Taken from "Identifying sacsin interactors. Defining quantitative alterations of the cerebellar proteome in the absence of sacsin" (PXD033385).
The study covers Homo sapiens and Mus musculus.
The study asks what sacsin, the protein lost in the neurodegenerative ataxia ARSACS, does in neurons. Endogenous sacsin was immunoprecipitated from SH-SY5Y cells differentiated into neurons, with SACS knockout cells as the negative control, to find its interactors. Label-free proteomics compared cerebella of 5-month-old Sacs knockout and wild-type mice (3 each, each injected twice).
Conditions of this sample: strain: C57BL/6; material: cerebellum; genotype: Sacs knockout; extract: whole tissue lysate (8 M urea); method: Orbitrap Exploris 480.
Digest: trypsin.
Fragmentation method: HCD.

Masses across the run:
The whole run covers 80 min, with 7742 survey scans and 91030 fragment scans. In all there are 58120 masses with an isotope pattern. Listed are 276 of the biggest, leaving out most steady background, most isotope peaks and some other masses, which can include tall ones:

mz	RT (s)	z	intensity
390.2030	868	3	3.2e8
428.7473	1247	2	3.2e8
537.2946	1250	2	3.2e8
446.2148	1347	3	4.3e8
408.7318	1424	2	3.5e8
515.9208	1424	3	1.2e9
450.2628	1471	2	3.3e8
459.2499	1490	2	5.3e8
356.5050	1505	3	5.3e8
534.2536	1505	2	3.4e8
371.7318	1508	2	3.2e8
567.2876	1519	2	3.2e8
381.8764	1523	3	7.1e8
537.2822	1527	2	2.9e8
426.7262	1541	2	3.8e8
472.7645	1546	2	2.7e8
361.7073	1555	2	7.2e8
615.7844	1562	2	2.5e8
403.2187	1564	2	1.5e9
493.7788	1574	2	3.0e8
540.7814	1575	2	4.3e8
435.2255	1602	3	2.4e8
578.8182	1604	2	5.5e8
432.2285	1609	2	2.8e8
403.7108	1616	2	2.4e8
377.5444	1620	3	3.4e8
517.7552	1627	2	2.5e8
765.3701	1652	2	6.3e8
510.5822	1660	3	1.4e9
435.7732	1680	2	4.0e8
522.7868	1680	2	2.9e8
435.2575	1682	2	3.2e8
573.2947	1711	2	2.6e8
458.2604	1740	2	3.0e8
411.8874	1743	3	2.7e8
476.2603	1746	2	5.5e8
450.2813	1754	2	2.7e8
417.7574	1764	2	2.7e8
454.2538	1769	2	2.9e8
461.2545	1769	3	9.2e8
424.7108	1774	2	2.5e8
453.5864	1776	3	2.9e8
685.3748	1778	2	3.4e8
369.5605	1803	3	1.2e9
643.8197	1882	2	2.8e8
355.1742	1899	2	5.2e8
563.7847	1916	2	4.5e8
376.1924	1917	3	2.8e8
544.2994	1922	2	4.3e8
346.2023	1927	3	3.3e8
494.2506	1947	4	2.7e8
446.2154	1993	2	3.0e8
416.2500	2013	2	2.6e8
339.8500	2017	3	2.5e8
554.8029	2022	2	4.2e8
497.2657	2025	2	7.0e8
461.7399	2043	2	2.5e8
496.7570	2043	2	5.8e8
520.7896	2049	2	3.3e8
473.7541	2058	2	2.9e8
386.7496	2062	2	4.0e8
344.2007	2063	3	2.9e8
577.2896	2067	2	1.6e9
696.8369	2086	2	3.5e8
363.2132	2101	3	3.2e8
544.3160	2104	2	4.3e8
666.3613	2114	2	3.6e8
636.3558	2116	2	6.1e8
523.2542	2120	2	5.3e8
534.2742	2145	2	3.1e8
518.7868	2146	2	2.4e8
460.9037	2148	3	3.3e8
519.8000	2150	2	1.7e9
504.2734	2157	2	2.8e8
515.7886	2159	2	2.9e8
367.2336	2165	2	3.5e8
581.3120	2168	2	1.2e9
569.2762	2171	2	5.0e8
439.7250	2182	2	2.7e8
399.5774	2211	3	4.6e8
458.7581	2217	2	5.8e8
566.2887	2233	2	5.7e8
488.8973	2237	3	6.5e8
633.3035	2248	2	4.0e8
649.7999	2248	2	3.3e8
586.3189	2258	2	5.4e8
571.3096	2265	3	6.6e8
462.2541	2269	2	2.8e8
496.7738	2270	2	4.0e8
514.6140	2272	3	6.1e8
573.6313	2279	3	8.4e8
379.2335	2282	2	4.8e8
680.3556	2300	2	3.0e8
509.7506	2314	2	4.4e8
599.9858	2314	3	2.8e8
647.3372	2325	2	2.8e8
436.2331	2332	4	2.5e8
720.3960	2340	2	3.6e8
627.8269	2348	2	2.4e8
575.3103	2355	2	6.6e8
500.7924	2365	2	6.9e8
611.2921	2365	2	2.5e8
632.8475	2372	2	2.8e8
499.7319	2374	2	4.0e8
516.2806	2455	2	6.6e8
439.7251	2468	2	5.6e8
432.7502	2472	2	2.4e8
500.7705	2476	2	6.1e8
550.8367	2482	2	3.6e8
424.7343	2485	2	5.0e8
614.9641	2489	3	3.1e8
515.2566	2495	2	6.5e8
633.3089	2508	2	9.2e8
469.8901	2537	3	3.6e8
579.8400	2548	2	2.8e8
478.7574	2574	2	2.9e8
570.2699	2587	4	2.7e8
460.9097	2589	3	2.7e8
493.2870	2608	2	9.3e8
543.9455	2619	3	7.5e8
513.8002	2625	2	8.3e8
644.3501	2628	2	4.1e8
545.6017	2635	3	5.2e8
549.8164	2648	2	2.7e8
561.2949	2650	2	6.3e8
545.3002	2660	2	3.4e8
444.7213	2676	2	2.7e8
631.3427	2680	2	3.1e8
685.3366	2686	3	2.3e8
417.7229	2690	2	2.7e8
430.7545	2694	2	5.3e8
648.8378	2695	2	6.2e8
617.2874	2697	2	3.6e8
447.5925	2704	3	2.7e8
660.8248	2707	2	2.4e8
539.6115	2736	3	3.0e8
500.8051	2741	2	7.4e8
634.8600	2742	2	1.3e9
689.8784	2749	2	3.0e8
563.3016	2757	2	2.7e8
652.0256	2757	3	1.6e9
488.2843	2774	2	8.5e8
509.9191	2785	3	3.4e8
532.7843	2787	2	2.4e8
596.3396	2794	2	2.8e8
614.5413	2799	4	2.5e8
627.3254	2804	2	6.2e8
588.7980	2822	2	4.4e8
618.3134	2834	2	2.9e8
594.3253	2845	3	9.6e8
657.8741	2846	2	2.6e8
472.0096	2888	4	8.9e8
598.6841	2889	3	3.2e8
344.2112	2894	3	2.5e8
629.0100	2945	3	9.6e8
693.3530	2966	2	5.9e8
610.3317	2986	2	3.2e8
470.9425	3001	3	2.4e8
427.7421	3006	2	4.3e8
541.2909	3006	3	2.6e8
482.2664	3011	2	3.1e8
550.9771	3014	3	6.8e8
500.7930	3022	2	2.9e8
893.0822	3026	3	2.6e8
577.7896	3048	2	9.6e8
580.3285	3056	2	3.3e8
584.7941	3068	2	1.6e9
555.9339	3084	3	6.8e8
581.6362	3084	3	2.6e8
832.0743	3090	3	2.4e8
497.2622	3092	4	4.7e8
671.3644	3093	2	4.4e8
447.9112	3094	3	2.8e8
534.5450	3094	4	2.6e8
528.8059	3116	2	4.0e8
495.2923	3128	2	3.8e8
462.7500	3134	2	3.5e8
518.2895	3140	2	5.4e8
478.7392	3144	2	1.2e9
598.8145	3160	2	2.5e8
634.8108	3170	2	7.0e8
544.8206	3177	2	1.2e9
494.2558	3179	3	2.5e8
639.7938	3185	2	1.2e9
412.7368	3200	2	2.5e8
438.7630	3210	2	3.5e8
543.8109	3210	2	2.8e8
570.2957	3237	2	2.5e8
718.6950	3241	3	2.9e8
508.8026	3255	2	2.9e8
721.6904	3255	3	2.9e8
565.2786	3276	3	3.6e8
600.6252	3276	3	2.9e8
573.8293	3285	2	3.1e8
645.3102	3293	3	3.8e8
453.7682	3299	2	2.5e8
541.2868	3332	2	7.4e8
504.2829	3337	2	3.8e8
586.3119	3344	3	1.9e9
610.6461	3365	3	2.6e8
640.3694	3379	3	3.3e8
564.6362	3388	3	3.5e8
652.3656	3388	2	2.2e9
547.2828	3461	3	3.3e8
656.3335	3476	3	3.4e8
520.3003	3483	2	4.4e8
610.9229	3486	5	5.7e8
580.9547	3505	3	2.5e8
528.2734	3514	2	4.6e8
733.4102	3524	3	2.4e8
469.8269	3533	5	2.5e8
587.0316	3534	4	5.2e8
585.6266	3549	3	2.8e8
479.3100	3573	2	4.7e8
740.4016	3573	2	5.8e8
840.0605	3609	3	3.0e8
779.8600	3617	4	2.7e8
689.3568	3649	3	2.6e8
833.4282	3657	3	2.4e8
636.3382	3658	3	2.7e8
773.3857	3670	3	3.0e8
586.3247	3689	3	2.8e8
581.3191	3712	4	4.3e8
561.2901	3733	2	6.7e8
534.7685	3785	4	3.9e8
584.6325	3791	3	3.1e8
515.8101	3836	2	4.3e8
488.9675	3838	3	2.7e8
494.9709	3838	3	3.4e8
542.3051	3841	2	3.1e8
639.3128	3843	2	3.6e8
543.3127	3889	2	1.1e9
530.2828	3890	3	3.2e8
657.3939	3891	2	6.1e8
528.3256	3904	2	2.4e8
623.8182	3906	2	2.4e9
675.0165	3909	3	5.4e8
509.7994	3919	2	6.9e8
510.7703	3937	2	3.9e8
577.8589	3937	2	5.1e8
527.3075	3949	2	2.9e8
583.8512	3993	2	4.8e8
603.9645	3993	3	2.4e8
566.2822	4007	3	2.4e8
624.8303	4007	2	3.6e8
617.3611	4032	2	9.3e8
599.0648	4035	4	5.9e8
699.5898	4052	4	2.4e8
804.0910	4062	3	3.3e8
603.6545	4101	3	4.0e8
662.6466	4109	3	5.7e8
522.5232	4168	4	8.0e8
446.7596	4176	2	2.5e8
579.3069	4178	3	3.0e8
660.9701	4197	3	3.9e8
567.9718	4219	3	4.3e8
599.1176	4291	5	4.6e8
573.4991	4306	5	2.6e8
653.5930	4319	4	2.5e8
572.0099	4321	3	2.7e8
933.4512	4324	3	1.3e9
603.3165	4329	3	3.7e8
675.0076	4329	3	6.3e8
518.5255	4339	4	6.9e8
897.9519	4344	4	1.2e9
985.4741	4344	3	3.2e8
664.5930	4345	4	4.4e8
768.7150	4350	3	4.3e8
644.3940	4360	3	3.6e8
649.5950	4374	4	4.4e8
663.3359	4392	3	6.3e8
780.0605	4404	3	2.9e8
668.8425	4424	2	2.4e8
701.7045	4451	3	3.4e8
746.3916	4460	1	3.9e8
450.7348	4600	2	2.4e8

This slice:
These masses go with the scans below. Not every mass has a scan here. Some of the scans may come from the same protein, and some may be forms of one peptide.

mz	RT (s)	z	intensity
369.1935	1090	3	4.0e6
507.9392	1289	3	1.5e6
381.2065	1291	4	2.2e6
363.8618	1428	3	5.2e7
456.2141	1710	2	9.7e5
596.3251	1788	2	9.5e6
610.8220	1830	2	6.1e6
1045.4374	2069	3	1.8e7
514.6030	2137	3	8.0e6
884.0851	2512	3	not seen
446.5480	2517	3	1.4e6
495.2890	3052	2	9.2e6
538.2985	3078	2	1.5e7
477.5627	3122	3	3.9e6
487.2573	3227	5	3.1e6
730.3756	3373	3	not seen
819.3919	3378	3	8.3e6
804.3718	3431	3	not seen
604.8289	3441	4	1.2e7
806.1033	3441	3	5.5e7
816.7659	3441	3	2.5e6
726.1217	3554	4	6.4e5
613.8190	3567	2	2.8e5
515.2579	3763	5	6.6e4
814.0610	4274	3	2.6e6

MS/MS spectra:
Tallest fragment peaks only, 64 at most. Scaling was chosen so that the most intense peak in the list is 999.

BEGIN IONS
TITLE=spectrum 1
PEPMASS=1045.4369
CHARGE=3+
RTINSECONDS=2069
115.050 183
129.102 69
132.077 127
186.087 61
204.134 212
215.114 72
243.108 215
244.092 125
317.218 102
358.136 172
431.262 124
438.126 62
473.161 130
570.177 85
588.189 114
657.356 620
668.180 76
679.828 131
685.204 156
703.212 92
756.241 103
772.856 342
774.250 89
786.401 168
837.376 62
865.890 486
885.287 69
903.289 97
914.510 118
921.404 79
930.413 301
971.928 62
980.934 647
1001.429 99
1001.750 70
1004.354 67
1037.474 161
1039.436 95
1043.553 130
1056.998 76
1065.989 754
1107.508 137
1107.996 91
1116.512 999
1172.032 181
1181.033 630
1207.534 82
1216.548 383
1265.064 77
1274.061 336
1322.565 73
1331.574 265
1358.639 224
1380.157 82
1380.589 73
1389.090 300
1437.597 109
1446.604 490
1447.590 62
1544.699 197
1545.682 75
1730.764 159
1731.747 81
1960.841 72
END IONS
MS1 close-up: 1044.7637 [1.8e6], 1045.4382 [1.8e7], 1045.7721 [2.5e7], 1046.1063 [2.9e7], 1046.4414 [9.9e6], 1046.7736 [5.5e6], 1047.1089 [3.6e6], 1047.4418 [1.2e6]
What each peak is:
1116.51: y21++
1065.99: y20++
980.93: y18++
1181.03: y22++
657.36: y6
1446.60: y27++
865.89: y16++
1216.55: y23++
772.86: y14++
1274.06: y24++
930.41: y17++
1389.09: y26++
1331.57: y25++
1358.64: y12
243.11: b3
204.13: y2
1544.70: y14
115.05: b2
1172.03: y22-H2O++
358.14: b4
786.40: y7
1037.47: y19++
1730.76: y16
685.20: b7-H2O
1107.51: y21-H2O++
679.83: y12++
473.16: b5
244.09: internal-QD
431.26: y4
588.19: b6
1437.60: y27-H2O++
756.24: b8-H2O
317.22: y3
903.29: b9
1039.44: p-H2O+++
703.21: b7
1108.00: y21-NH3++
774.25: b8
570.18: b6-H2O
1207.53: y23-H2O++
921.40: y17-H2O++
1265.06: y24-H2O++
1380.59: y26-NH3++
1322.57: y25-H2O++
215.11: a3
1960.84: y18
129.10: y1-H2O
885.29: b9-H2O
1004.35: b10
837.38: y15++
971.93: y18-H2O++
186.09: internal-GQ
Possible sequences:
- GGQDDDDAETGLTEGEGEGEEEKEPENLGK 99%

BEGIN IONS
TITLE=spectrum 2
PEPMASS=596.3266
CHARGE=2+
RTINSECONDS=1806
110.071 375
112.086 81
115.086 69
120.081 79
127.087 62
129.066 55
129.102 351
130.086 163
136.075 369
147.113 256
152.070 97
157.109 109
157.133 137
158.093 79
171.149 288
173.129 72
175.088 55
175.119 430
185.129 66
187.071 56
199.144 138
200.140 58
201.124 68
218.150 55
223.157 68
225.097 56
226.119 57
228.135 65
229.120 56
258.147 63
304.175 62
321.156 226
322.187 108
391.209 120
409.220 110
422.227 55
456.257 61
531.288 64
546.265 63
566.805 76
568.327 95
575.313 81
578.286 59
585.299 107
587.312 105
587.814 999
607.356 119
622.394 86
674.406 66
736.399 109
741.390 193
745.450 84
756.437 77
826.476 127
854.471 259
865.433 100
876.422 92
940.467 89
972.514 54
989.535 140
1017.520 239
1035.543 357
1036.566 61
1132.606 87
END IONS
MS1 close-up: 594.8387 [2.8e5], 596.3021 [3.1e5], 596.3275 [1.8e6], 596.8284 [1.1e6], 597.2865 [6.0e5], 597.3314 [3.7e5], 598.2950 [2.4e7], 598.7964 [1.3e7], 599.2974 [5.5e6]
What each peak is:
587.81: p-NH3++
175.12: y1
136.08: immonium Y
1035.54: y9
854.47: b8
321.16: y2-NH3
741.39: b7
826.48: a8
607.36: y5
736.40: y6
157.11: y1-H2O
585.30: b5
865.43: y7
112.09: immonium R-NH3
158.09: y1-NH3
201.12: internal-EV-CO
456.26: b4
229.12: internal-EV
Possible sequences:
- RGIEEVGIYR 99%

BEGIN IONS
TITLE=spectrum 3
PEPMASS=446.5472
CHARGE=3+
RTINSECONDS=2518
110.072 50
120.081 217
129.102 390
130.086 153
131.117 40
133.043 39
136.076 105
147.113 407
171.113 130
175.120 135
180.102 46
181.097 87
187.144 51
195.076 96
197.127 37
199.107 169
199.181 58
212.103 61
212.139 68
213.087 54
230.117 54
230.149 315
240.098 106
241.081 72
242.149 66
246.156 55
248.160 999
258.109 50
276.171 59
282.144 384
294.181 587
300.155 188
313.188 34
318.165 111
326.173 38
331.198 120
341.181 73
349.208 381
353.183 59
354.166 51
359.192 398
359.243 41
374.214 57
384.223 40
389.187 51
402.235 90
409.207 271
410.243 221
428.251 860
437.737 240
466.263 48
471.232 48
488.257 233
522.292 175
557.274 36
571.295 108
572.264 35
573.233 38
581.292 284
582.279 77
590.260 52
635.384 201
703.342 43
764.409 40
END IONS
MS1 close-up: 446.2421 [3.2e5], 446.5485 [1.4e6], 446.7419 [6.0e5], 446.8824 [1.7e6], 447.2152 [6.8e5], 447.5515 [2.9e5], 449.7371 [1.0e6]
What each peak is:
488.26: y4
175.12: y1
571.30: y5-CH4SO
242.15: b2
374.21: y3
246.16: y2
590.26: b5
389.19: b3
471.23: y4-NH3
703.34: b6
573.23: b5-NH3
Possible sequences:
- IQM(ox)SNLM(ox)NQAR 90%

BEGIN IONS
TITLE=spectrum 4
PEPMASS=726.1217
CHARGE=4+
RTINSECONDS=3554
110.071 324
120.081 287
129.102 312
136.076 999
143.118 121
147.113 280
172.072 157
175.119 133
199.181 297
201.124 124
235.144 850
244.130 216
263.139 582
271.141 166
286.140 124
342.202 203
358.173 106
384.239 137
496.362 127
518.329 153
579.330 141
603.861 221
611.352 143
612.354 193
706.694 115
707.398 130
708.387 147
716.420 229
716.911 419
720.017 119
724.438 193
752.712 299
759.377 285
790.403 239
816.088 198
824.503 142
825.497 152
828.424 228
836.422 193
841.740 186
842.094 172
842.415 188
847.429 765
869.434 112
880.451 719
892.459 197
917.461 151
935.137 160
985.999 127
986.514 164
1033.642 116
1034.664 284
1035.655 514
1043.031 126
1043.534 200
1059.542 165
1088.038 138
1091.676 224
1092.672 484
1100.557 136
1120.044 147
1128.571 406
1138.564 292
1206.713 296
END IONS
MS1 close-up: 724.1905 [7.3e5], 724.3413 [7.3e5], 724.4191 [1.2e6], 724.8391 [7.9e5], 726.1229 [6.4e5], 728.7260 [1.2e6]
What each peak is:
136.08: immonium Y
235.14: a2
847.43: y23+++
880.45: y24+++
263.14: b2
1128.57: y20++
752.71: y20+++
120.08: immonium F
790.40: y21+++
828.42: y22+++
1043.53: y9
836.42: y14++
271.14: internal-VGN
1120.04: y20-NH3++
175.12: y1
986.00: y17++
1043.03: y18++
Possible sequences:
- VYVGNLGNNGNKTELERAFGYYGPLR 90%

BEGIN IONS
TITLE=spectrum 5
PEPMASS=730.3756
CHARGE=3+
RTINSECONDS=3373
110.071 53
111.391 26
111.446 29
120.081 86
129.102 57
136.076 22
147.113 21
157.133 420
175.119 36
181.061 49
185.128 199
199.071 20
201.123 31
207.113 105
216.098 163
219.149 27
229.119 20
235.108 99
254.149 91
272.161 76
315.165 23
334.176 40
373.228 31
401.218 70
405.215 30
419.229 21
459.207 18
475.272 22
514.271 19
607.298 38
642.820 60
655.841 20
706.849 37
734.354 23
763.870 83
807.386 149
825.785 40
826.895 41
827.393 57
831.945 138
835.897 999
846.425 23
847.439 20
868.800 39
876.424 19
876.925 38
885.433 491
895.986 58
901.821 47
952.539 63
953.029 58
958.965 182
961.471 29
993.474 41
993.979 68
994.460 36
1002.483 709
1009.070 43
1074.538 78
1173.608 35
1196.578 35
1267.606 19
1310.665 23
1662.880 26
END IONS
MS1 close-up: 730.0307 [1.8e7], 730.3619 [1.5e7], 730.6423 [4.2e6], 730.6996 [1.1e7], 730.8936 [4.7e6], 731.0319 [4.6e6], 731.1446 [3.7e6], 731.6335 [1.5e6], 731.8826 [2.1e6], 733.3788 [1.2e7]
What each peak is:
157.13: a2
185.13: b2
207.11: internal-SF-CO
235.11: internal-SF
254.15: b3-H2O
120.08: immonium F
272.16: b3
401.22: b4-H2O
993.98: y18-NH3++
642.82: y11++
334.18: internal-SFV
607.30: y10++
175.12: y1
1196.58: y10-NH3
201.12: internal-IS
734.35: y6-NH3
136.08: immonium Y
475.27: y4
419.23: b4
847.44: y7-NH3
1267.61: y11-NH3
514.27: y8++
Possible sequences:
- AISFVGSNKAGEYIFERGSR at M+1 90%

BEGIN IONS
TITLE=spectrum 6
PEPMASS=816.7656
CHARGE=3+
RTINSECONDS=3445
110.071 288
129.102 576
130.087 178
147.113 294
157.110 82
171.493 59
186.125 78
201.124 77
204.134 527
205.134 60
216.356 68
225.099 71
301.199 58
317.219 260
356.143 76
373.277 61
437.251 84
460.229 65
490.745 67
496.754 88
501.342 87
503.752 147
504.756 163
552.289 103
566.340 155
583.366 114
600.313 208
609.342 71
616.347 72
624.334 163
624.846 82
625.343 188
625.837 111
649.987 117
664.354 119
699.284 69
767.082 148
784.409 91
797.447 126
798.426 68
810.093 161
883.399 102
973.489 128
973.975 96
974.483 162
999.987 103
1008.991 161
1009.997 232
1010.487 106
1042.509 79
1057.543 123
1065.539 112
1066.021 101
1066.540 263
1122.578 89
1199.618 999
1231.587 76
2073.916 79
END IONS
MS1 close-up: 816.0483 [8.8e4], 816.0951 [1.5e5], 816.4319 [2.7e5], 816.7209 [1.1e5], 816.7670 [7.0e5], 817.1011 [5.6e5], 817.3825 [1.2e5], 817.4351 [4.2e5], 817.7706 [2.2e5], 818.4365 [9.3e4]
What each peak is:
1199.62: y11
129.10: y1-H2O
204.13: y2
147.11: y1
110.07: immonium H
1066.54: b18++
317.22: y3
1010.00: b17++
600.31: y11++
625.34: b10++
130.09: y1-NH3
504.76: b8++
974.48: b16++
566.34: b5
1057.54: b18-H2O++
664.35: y12++
552.29: b9-H2O++
784.41: b6
501.34: y5
186.13: y2-H2O
201.12: internal-SL
356.14: internal-PEE
225.10: internal-HS
699.28: internal-PEEEVD
Possible sequences:
- RPIAQW(diox)HSLKPEEEVDALLGK 90%

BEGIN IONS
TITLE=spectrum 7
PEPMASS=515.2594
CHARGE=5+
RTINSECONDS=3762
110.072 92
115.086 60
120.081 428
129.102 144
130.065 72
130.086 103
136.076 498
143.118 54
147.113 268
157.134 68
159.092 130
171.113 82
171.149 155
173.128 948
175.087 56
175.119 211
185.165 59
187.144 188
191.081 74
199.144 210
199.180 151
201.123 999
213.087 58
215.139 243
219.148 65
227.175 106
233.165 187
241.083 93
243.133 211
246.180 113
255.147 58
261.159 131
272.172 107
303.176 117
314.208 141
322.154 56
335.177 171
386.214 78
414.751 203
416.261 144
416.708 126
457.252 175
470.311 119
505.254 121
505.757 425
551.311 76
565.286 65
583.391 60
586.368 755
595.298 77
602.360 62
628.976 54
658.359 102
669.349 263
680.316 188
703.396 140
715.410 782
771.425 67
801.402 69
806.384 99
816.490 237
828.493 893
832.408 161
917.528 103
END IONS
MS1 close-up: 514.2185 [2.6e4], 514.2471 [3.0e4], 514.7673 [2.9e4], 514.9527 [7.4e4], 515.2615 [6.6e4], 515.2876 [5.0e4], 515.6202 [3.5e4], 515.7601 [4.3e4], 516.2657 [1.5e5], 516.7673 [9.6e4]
What each peak is:
120.08: immonium F
175.12: y1
233.17: a2
457.25: y4
261.16: b2
159.09: immonium W
272.17: y2
110.07: immonium H
386.21: y3
255.15: y2-NH3
Possible sequences:
- IFVGSNATGTELRHWSDMLANPR 60%

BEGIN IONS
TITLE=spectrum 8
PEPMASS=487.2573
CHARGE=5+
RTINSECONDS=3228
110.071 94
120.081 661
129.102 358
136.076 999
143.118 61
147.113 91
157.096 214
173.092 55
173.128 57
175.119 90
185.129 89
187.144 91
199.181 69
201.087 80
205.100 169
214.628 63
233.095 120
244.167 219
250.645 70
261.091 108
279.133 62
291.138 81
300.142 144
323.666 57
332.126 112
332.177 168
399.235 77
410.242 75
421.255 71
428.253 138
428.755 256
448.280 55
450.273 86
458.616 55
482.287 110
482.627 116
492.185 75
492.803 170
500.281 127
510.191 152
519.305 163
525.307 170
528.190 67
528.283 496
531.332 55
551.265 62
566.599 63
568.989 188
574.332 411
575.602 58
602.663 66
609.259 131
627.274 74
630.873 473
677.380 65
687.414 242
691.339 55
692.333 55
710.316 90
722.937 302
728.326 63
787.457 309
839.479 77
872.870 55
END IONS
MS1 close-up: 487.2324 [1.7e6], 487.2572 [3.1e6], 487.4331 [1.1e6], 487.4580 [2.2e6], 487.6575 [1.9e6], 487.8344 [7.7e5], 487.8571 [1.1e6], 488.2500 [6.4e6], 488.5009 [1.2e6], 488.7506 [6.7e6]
What each peak is:
136.08: immonium Y
630.87: y10++
574.33: y9++
787.46: y13++
722.94: y12++
428.76: y7++
687.41: y11++
568.99: y14+++
492.80: y8++
525.31: y13+++
205.10: internal-TM-CO
510.19: b5-H2O
609.26: b6-H2O
233.10: internal-TM
332.13: internal-MEA
482.29: y12+++
261.09: internal-ME
110.07: immonium H
175.12: y1
710.32: b7-H2O
185.13: internal-AL
201.09: internal-EA
839.48: y7-NH3
627.27: b6
602.66: y15+++
728.33: b7
173.09: internal-EA-CO
531.33: y4
458.62: y11+++
Possible sequences:
- DSHTSVTMEALLYKPIDRVTR 99%

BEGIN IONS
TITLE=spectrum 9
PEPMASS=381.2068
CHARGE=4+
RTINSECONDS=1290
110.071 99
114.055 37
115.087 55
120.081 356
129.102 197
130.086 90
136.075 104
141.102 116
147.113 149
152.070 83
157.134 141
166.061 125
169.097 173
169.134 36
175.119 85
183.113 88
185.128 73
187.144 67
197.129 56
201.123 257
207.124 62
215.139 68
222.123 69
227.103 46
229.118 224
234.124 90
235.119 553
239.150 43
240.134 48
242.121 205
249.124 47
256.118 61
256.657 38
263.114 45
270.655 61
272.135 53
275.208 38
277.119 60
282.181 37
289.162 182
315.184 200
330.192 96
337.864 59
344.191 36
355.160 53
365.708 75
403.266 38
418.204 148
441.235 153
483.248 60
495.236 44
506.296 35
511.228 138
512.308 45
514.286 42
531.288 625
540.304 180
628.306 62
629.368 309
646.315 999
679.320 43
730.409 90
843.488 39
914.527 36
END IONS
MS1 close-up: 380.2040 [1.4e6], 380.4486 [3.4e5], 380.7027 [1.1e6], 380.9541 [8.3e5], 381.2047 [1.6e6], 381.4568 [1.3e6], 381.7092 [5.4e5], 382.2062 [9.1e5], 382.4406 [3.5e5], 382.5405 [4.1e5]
What each peak is:
629.37: y5
315.18: y5++
129.10: y1-H2O
147.11: y1
136.08: immonium Y
130.09: y1-NH3
730.41: y6
365.71: y6++
337.86: y9+++
843.49: y7
275.21: y2
403.27: y3
914.53: y8
506.30: y9++
Possible sequences:
- SYPYPALTPEQKK 90%

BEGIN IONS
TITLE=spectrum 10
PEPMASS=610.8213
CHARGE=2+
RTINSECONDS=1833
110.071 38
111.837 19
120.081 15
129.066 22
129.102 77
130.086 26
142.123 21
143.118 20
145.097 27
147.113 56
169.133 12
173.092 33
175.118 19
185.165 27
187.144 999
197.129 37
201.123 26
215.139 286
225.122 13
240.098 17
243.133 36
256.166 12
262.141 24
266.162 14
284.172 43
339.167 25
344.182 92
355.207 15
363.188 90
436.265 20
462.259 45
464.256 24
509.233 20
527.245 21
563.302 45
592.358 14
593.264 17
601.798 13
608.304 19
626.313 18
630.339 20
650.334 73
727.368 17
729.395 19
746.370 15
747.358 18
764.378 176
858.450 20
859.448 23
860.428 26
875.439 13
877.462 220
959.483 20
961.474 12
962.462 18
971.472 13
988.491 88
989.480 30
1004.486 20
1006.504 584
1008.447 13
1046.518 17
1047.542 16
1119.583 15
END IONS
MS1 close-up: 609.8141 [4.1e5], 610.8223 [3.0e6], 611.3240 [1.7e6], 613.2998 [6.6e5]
What each peak is:
187.14: a2
1006.50: y9
215.14: b2
877.46: y8
764.38: y7
344.18: b3
363.19: y3
988.49: y9-H2O
129.10: y1-H2O
650.33: y6
147.11: y1
563.30: y5
462.26: y4
197.13: b2-H2O
243.13: internal-IE
989.48: y9-NH3
860.43: y8-NH3
130.09: y1-NH3
201.12: internal-TV
262.14: y2
859.45: y8-H2O
858.45: b8
747.36: y7-NH3
1119.58: y10
746.37: y7-H2O
225.12: internal-IE-H2O
Possible sequences:
- TIELNSTVTDK 99%

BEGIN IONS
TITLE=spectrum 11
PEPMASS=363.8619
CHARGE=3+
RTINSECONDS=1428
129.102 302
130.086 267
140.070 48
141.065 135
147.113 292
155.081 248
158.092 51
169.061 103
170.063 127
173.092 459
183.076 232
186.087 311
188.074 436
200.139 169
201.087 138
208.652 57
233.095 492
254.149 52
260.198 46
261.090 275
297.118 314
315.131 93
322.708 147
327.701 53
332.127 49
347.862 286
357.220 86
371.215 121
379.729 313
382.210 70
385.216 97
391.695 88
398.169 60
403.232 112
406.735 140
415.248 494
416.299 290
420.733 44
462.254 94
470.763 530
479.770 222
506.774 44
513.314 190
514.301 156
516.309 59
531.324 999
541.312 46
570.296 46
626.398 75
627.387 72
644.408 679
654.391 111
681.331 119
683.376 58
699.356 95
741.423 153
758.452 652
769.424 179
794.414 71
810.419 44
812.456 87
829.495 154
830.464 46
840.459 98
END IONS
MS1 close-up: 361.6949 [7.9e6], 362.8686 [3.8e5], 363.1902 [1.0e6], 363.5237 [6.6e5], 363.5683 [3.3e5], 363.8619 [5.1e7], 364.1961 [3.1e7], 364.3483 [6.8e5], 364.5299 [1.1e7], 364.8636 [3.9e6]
What each peak is:
531.32: y4
644.41: y5
758.45: y6
470.76: y8-H2O++
415.25: y7++
233.10: a2
173.09: internal-EA-CO
297.12: internal-EAN-H2O
379.73: y6++
186.09: internal-AN
129.10: y1-H2O
147.11: y1
416.30: y3
261.09: b2
130.09: y1-NH3
183.08: internal-EA-H2O
479.77: y8++
513.31: y4-H2O
200.14: y3-NH3++
514.30: y4-NH3
829.50: y7
741.42: y6-NH3
322.71: y5++
406.74: y7-NH3++
201.09: internal-EA
371.22: y6-NH3++
385.22: internal-IDR
315.13: internal-EAN
812.46: y7-NH3
626.40: y5-H2O
627.39: y5-NH3
208.65: y3++
158.09: internal-AN-CO
332.13: b3
260.20: y2
Possible sequences:
- MEANIDRIK 99%

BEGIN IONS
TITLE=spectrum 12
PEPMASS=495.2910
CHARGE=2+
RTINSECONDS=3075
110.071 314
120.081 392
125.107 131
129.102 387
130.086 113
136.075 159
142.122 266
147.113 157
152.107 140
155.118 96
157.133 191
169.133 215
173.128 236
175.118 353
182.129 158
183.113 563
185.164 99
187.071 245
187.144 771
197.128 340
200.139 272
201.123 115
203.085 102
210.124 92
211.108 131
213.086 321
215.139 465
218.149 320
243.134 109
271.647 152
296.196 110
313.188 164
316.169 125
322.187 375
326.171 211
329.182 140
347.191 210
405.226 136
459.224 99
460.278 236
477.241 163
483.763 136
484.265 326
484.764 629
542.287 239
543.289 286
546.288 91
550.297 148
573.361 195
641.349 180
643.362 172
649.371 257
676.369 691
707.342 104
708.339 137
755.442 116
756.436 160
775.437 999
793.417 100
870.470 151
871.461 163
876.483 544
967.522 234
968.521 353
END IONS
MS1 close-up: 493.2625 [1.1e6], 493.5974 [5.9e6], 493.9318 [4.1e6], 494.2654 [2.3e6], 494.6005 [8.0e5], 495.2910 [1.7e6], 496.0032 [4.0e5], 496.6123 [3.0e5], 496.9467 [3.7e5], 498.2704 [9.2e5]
What each peak is:
775.44: y7
187.14: a2
676.37: y6
876.48: y8
215.14: b2
129.10: y1-H2O
197.13: b2-H2O
218.15: y2
200.14: y2-H2O
460.28: y4
347.19: y3
573.36: y5
147.11: y1
329.18: y3-H2O
316.17: internal-VCI
201.12: y2-NH3
130.09: y1-NH3
296.20: b3-H2O
459.22: internal-CILE
Possible sequences:
- LTVCILEAK 90%

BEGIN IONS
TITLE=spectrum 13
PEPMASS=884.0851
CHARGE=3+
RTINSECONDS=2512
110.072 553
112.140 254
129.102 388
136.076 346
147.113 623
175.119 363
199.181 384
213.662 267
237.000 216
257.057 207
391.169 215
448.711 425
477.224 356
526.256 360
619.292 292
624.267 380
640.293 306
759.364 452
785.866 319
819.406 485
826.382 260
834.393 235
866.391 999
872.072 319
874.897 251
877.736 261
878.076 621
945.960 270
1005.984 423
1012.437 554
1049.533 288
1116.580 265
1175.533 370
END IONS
What each peak is:
878.08: p-NH3+++
1012.44: y8
110.07: immonium H
819.41: b15++
759.36: b7
448.71: b8++
624.27: y5-NH3
1175.53: y9
175.12: y1
526.26: y4
136.08: immonium Y
945.96: y16++
877.74: p-H2O+++
Possible sequences:
- RGTESLDHLAGLSHYYHADTSYR at M+1 80%

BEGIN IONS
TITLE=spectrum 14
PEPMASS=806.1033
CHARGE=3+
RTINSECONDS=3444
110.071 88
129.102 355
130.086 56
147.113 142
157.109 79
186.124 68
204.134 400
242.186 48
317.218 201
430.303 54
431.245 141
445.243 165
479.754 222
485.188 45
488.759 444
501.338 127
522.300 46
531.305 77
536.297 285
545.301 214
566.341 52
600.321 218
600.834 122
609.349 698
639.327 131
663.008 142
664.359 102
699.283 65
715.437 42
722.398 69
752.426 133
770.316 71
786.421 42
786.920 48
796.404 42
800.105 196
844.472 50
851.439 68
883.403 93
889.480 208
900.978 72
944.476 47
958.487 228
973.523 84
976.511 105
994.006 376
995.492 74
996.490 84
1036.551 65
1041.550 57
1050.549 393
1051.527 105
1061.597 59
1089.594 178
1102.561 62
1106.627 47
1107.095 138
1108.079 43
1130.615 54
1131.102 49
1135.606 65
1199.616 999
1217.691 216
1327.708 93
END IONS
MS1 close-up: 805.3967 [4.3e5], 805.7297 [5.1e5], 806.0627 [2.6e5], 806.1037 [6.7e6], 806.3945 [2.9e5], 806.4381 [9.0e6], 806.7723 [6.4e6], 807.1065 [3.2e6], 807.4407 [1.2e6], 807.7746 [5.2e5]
Relative to scan 6, the neutral mass is about 31.99 Da lighter. Recurring here: that scan's b5, y1, y2, y3, y5, y11 and y12++. Moved by the same mass, divided by the ion's charge: scan 6's b6 to 752.43, b8++ to 488.76, b10++ to 609.35, b16++ to 958.49, b17++ to 994.01.
What each peak is:
1199.62: y11
609.35: b10++
488.76: b8++
204.13: y2
1050.55: b18++
994.01: b17++
129.10: y1-H2O
536.30: b9-H2O++
958.49: b16++
479.75: b8-H2O++
1217.69: b10
545.30: b9++
889.48: b7
317.22: y3
800.11: p-H2O+++
1089.59: b9
445.24: b7++
147.11: y1
1107.10: b19++
752.43: b6
501.34: y5
600.83: b10-NH3++
976.51: b8
664.36: y12++
1327.71: y12
110.07: immonium H
973.52: y9
900.98: b15++
722.40: b12++
851.44: b14++
186.12: y2-H2O
1135.61: b20++
699.28: internal-PEEEVD
1102.56: y10
1061.60: a9
1041.55: b18-H2O++
130.09: y1-NH3
430.30: y4
1130.62: y20++
566.34: b5
844.47: y8
242.19: internal-LK
786.92: b13++
485.19: internal-PEEE
715.44: y7
Possible sequences:
- RPIAQWHSLKPEEEVDALLGK 99%

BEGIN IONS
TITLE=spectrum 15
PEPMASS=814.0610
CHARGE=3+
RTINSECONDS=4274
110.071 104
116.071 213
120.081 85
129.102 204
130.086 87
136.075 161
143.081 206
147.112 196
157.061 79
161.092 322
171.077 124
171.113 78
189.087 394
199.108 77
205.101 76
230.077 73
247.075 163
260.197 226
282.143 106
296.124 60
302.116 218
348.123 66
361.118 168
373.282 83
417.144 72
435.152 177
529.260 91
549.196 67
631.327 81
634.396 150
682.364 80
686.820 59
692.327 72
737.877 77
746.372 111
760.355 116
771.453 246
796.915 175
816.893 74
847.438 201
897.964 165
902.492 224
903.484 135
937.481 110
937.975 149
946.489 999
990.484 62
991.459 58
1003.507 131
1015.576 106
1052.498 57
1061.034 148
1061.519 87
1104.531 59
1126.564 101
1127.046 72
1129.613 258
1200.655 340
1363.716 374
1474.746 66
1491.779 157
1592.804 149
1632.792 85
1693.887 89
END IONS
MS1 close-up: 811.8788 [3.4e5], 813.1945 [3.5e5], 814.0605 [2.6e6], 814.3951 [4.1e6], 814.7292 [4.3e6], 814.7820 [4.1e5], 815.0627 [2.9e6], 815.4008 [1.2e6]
What each peak is:
946.49: y16++
189.09: b2
1363.72: y11
1200.66: y10
161.09: a2
1129.61: y9
771.45: y6
260.20: y2
902.49: y7
302.12: b3-H2O
129.10: y1-H2O
847.44: y14++
147.11: y1
435.15: b4
796.92: y13++
361.12: internal-MDN
897.96: y15++
247.08: internal-MD
136.08: immonium Y
1491.78: y12
634.40: y5
937.98: y16-NH3++
1061.03: y18++
1003.51: y17++
171.08: b2-H2O
937.48: y16-H2O++
1015.58: y8
110.07: immonium H
529.26: internal-PTTTQ
1693.89: y14
130.09: y1-NH3
120.08: immonium F
373.28: y3
682.36: y11++
171.11: internal-PT-CO
199.11: internal-PT
737.88: y12-NH3++
230.08: internal-DN
692.33: internal-PTTTQY
417.14: b4-H2O
549.20: b5
348.12: internal-TMD
1474.75: y12-NH3
Possible sequences:
- STMDNPTTTQYANLMHNFILK 99%

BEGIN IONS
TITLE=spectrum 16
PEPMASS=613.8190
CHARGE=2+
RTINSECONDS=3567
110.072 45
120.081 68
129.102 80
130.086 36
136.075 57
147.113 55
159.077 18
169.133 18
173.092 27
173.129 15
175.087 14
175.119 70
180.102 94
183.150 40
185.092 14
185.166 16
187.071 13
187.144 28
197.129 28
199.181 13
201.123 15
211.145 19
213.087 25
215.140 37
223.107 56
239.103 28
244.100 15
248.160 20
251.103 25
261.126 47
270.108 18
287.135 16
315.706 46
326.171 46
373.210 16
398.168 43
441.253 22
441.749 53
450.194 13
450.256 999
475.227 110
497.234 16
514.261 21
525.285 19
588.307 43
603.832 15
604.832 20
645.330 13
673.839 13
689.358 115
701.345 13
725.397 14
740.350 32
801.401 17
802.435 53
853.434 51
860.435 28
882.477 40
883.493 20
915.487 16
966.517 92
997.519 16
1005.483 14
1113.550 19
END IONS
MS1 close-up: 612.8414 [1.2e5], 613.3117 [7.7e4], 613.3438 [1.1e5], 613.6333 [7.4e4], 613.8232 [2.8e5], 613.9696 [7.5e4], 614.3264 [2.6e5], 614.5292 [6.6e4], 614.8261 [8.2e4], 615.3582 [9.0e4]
What each peak is:
966.52: y8
129.10: y1-H2O
120.08: immonium F
147.11: y1
853.43: y7
261.13: b2
130.09: y1-NH3
740.35: y6
860.44: b7-H2O
197.13: b2-CH4SO
248.16: y2
1113.55: y9
915.49: b8-CH4SO
Possible sequences:
- IM(ox)LLDEFTTK 90%

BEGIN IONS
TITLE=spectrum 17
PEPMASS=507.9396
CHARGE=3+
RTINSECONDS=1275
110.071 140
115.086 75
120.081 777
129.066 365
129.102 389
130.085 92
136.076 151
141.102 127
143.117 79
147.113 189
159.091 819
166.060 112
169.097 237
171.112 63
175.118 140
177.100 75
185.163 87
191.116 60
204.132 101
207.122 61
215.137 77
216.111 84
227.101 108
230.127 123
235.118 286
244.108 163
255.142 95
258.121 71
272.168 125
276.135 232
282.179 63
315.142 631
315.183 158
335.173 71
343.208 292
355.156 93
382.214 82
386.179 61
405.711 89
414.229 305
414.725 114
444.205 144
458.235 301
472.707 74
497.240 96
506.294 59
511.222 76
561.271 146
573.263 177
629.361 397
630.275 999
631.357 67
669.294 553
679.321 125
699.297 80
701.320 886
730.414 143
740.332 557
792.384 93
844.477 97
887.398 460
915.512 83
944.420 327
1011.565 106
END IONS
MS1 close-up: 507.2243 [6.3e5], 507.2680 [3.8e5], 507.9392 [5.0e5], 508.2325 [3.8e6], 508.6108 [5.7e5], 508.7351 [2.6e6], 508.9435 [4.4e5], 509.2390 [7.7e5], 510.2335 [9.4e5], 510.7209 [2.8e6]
Same neutral mass as scan 9, in a different charge state and at about the same time. Shared peaks include scan 9's y1, y5, y5++, y6 and y9++.
What each peak is:
629.36: y5
129.10: y1-H2O
147.11: y1
315.18: y5++
136.08: immonium Y
730.41: y6
679.32: b6
1011.57: y9
792.38: b7
130.09: y1-NH3
511.22: b4
506.29: y9++
Possible sequences:
- SYPYPALTPEQKK 90%

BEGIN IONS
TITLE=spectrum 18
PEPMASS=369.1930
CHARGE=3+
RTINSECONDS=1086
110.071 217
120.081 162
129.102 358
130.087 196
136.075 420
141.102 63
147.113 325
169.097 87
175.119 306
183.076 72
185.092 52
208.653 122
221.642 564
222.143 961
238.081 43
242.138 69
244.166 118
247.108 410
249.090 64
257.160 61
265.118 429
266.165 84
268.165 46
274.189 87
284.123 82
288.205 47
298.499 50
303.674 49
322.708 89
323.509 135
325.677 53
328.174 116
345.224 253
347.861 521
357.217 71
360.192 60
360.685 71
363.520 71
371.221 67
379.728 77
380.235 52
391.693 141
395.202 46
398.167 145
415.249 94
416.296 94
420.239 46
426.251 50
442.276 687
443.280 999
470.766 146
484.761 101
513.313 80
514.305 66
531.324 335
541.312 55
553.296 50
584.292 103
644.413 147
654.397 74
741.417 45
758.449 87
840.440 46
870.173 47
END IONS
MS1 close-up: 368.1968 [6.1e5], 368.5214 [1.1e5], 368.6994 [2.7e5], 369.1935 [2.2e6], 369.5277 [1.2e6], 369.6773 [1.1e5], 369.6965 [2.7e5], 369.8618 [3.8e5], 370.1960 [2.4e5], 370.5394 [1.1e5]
Compared with scan 11, this peptide measures about 15.99 Da heavier. The peaks in common include scan 11's y3, y3++, y4, y5, y5++, y6, y6++ and y7++.
What each peak is:
347.86: p-CH4SO+++
129.10: y1-H2O
531.32: y4
147.11: y1
130.09: y1-NH3
644.41: y5
470.77: y8-H2O++
398.17: b4-CH4SO
208.65: y3++
415.25: y7++
416.30: y3
322.71: y5++
758.45: y6
266.17: y4++
284.12: b3-CH4SO
513.31: y4-H2O
379.73: y6++
363.52: p-NH3+++
371.22: y6-NH3++
514.31: y4-NH3
249.09: a2
257.16: y4-H2O++
741.42: y6-NH3
Possible sequences:
- M(ox)EANIDRIK 99%

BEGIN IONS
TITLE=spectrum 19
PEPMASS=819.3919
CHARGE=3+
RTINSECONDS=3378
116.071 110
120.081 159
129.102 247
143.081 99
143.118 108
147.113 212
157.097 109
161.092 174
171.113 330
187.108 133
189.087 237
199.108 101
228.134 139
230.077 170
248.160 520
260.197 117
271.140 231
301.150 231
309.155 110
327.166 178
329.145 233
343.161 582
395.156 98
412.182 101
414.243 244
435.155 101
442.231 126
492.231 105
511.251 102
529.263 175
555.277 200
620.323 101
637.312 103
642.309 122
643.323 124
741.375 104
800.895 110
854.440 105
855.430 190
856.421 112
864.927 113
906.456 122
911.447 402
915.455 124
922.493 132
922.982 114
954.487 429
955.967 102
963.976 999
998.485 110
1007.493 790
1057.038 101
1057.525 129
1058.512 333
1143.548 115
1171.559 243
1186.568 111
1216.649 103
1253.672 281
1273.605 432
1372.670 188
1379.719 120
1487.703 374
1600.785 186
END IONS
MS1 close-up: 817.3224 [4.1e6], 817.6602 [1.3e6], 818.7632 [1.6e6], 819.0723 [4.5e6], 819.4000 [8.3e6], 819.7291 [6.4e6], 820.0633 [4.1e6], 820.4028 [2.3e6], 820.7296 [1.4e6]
Compared with scan 15, this peptide measures about 15.99 Da heavier. Recurring here: that scan's b2, b4, y1 and y2. Moved by the same mass, divided by the ion's charge: that scan's y10 to 1216.65, y11 to 1379.72, y14++ to 855.43, y16++ to 954.49.
What each peak is:
954.49: y16++
129.10: y1-H2O
189.09: b2
147.11: y1
855.43: y14++
161.09: a2
120.08: immonium F
922.49: y16-CH4SO++
1379.72: y11
260.20: y2
1216.65: y10
435.16: b4
Possible sequences:
- STMDNPTTTQYANLM(ox)HNFILK 90%
Further peaks fit a co-eluting peptide: LGGDVSPTQIDVSQFGSFKEDTK (3+), giving b2 171.11, b3 228.13, y2 248.16, b4 343.16, b5 442.23, y4 492.23, b6 529.26, y5 620.32, y8 911.45, y9 1058.51, y10 1186.57, y11 1273.61, y12 1372.67, y13 1487.70, y14 1600.79

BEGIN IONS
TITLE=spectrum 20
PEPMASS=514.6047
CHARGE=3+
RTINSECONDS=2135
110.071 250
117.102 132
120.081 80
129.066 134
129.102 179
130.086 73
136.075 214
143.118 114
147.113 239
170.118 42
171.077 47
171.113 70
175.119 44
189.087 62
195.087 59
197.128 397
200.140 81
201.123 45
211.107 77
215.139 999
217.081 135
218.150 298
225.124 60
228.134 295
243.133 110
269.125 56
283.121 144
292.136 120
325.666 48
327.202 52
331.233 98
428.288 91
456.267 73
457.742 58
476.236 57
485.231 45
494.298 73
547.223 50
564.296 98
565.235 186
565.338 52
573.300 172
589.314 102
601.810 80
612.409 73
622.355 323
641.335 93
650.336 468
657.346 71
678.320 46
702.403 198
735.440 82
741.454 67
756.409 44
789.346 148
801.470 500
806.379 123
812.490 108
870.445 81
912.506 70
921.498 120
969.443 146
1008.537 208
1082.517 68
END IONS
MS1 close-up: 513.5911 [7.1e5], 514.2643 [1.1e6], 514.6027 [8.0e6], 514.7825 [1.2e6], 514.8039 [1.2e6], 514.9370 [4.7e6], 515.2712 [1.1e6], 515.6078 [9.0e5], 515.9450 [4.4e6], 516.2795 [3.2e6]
What each peak is:
215.14: a2
650.34: y13++
622.36: y6
218.15: y2
110.07: immonium H
147.11: y1
136.08: immonium Y
1008.54: y10
565.24: internal-PGHSGE
129.10: y1-H2O
573.30: y11++
789.35: b8-H2O
129.07: internal-GA
921.50: y9
143.12: internal-IG-CO
243.13: b2
331.23: y3
564.30: y11-H2O++
641.34: y13-H2O++
735.44: y7
200.14: y2-H2O
601.81: y12++
130.09: y1-NH3
494.30: y4
171.11: internal-IG
225.12: b2-H2O
195.09: internal-GH
565.34: y5
678.32: b7
201.12: y2-NH3
Possible sequences:
- EIPGHSGEIGAYIAK 99%
Further peaks fit a co-eluting peptide: TDAEALPALK (2+), giving b2 217.08, y4 428.29, y6 612.41, y7 741.45, y8 812.49

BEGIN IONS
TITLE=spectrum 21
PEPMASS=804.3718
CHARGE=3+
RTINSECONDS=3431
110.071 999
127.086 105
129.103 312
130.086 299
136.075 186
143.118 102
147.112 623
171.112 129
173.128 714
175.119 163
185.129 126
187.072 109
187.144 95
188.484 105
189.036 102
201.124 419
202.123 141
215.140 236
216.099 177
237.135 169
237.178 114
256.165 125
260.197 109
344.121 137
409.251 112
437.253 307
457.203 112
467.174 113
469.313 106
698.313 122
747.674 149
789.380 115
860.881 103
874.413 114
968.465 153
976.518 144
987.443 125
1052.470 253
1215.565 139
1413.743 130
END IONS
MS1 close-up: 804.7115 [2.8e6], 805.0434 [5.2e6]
What each peak is: no ion series assigned
Possible sequences: none found

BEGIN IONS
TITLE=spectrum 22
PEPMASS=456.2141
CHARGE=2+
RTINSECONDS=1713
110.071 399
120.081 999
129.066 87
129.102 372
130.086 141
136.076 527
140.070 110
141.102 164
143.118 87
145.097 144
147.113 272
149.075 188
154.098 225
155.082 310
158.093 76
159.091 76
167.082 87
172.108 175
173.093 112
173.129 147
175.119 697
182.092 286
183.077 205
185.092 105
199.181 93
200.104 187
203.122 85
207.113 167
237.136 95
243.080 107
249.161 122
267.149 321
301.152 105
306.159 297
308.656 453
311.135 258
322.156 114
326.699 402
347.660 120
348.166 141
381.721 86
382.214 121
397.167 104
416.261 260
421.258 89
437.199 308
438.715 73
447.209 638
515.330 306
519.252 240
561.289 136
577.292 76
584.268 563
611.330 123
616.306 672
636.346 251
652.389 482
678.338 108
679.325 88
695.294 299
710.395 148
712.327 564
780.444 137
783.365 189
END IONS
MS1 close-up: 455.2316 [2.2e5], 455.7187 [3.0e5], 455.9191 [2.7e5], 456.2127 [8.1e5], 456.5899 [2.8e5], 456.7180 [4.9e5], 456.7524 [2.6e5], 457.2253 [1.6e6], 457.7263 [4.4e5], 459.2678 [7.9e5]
What each peak is:
120.08: immonium F
175.12: y1
447.21: p-H2O++
712.33: y5
584.27: y4
437.20: y3
695.29: y5-NH3
306.16: y2
182.09: b2-H2O
311.14: b3-NH3
183.08: b2-NH3
783.37: y6
200.10: b2
172.11: a2
158.09: y1-NH3
Possible sequences:
- QAQFMMR 99%

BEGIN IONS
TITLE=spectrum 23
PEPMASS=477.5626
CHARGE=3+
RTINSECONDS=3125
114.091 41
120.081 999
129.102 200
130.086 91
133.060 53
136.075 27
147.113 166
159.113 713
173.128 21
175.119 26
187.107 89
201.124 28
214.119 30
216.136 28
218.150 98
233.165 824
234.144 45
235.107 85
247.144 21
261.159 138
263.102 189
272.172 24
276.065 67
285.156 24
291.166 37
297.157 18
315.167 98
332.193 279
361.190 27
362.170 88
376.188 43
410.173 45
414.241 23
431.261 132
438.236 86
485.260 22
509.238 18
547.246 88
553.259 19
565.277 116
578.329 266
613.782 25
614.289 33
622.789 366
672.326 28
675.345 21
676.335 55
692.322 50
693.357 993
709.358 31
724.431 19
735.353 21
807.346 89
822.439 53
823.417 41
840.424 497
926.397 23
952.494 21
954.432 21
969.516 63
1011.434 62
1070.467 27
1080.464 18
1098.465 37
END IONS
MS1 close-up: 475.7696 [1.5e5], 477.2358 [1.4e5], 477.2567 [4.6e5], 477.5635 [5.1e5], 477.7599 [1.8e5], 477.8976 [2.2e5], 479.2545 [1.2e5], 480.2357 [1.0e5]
What each peak is:
120.08: immonium F
159.11: a2
622.79: y10++
129.10: y1-H2O
147.11: y1
565.28: y9++
130.09: y1-NH3
187.11: b2
438.24: y4
969.52: y8
822.44: y7
234.14: y2
291.17: y3
709.36: y6
216.14: y2-H2O
672.33: y11++
613.78: y10-H2O++
485.26: y8++
952.49: y8-NH3
553.26: y5
Possible sequences:
- SVDC(cam)FLRDFGSK 99%

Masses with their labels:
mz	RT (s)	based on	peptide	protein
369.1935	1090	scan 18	M(ox)EANIDRIK	Gng2
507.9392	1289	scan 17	SYPYPALTPEQKK	a variant or close relative of Aldoa
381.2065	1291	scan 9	SYPYPALTPEQKK	a variant or close relative of Aldoa
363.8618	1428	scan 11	MEANIDRIK	Gng2
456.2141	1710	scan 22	QAQFMMR	Pclo
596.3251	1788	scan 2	RGIEEVGIYR	Abr
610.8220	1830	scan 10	TIELNSTVTDK	Pclo
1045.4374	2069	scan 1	GGQDDDDAETGLTEGEGEGEEEKEPENLGK	Syt2
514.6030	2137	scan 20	EIPGHSGEIGAYIAK	Pclo
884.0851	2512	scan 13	RGTESLDHLAGLSHYYHADTSYR at M+1 (uncertain)	Pclo, if the peptide is right
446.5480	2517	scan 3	IQM(ox)SNLM(ox)NQAR	Atp6v1e1
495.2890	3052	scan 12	LTVCILEAK	Syt2
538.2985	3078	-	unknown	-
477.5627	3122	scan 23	SVDC(cam)FLRDFGSK	Stxbp3
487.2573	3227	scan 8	DSHTSVTMEALLYKPIDRVTR	Abr
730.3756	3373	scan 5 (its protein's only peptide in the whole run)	AISFVGSNKAGEYIFERGSR at M+1	ALDH6A1 (rests on one peptide)
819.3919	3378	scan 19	STMDNPTTTQYANLM(ox)HNFILK	Dynlrb1
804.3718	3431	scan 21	unknown	-
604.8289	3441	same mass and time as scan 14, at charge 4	RPIAQWHSLKPEEEVDALLGK	Syt2
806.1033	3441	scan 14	RPIAQWHSLKPEEEVDALLGK	Syt2
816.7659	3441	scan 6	RPIAQW(diox)HSLKPEEEVDALLGK	Syt2
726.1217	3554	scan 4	VYVGNLGNNGNKTELERAFGYYGPLR	Srsf3
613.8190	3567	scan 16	IM(ox)LLDEFTTK	Stxbp3
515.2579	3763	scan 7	IFVGSNATGTELRHWSDMLANPR (uncertain)	Syt2, if the peptide is right
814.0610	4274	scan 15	STMDNPTTTQYANLMHNFILK	Dynlrb1

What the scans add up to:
- Scans 1, 6, 12 and 14: 3 peptides of Synaptotagmin-2 (Syt2, P46097). These scans cover residues 116-145, 290-298 and 400-420 of its 422 residues. Scan 7 may belong here too.
- Scans 2 and 8: 2 peptides of Active breakpoint cluster region-related protein (Abr, Q5SSL4). These scans cover residues 225-245 and 674-683 of its 859 residues.
- Scans 10, 20 and 22: 3 peptides of Protein piccolo (Pclo, Q9QYX7). These scans cover residues 1604-1614, 3205-3211 and 4450-4464 of its 5068 residues. Scan 13 may belong here too.
- Scans 16 and 23: 2 peptides of Syntaxin-binding protein 3 (Stxbp3, Q60770). These scans cover residues 34-43 and 87-98 of its 592 residues.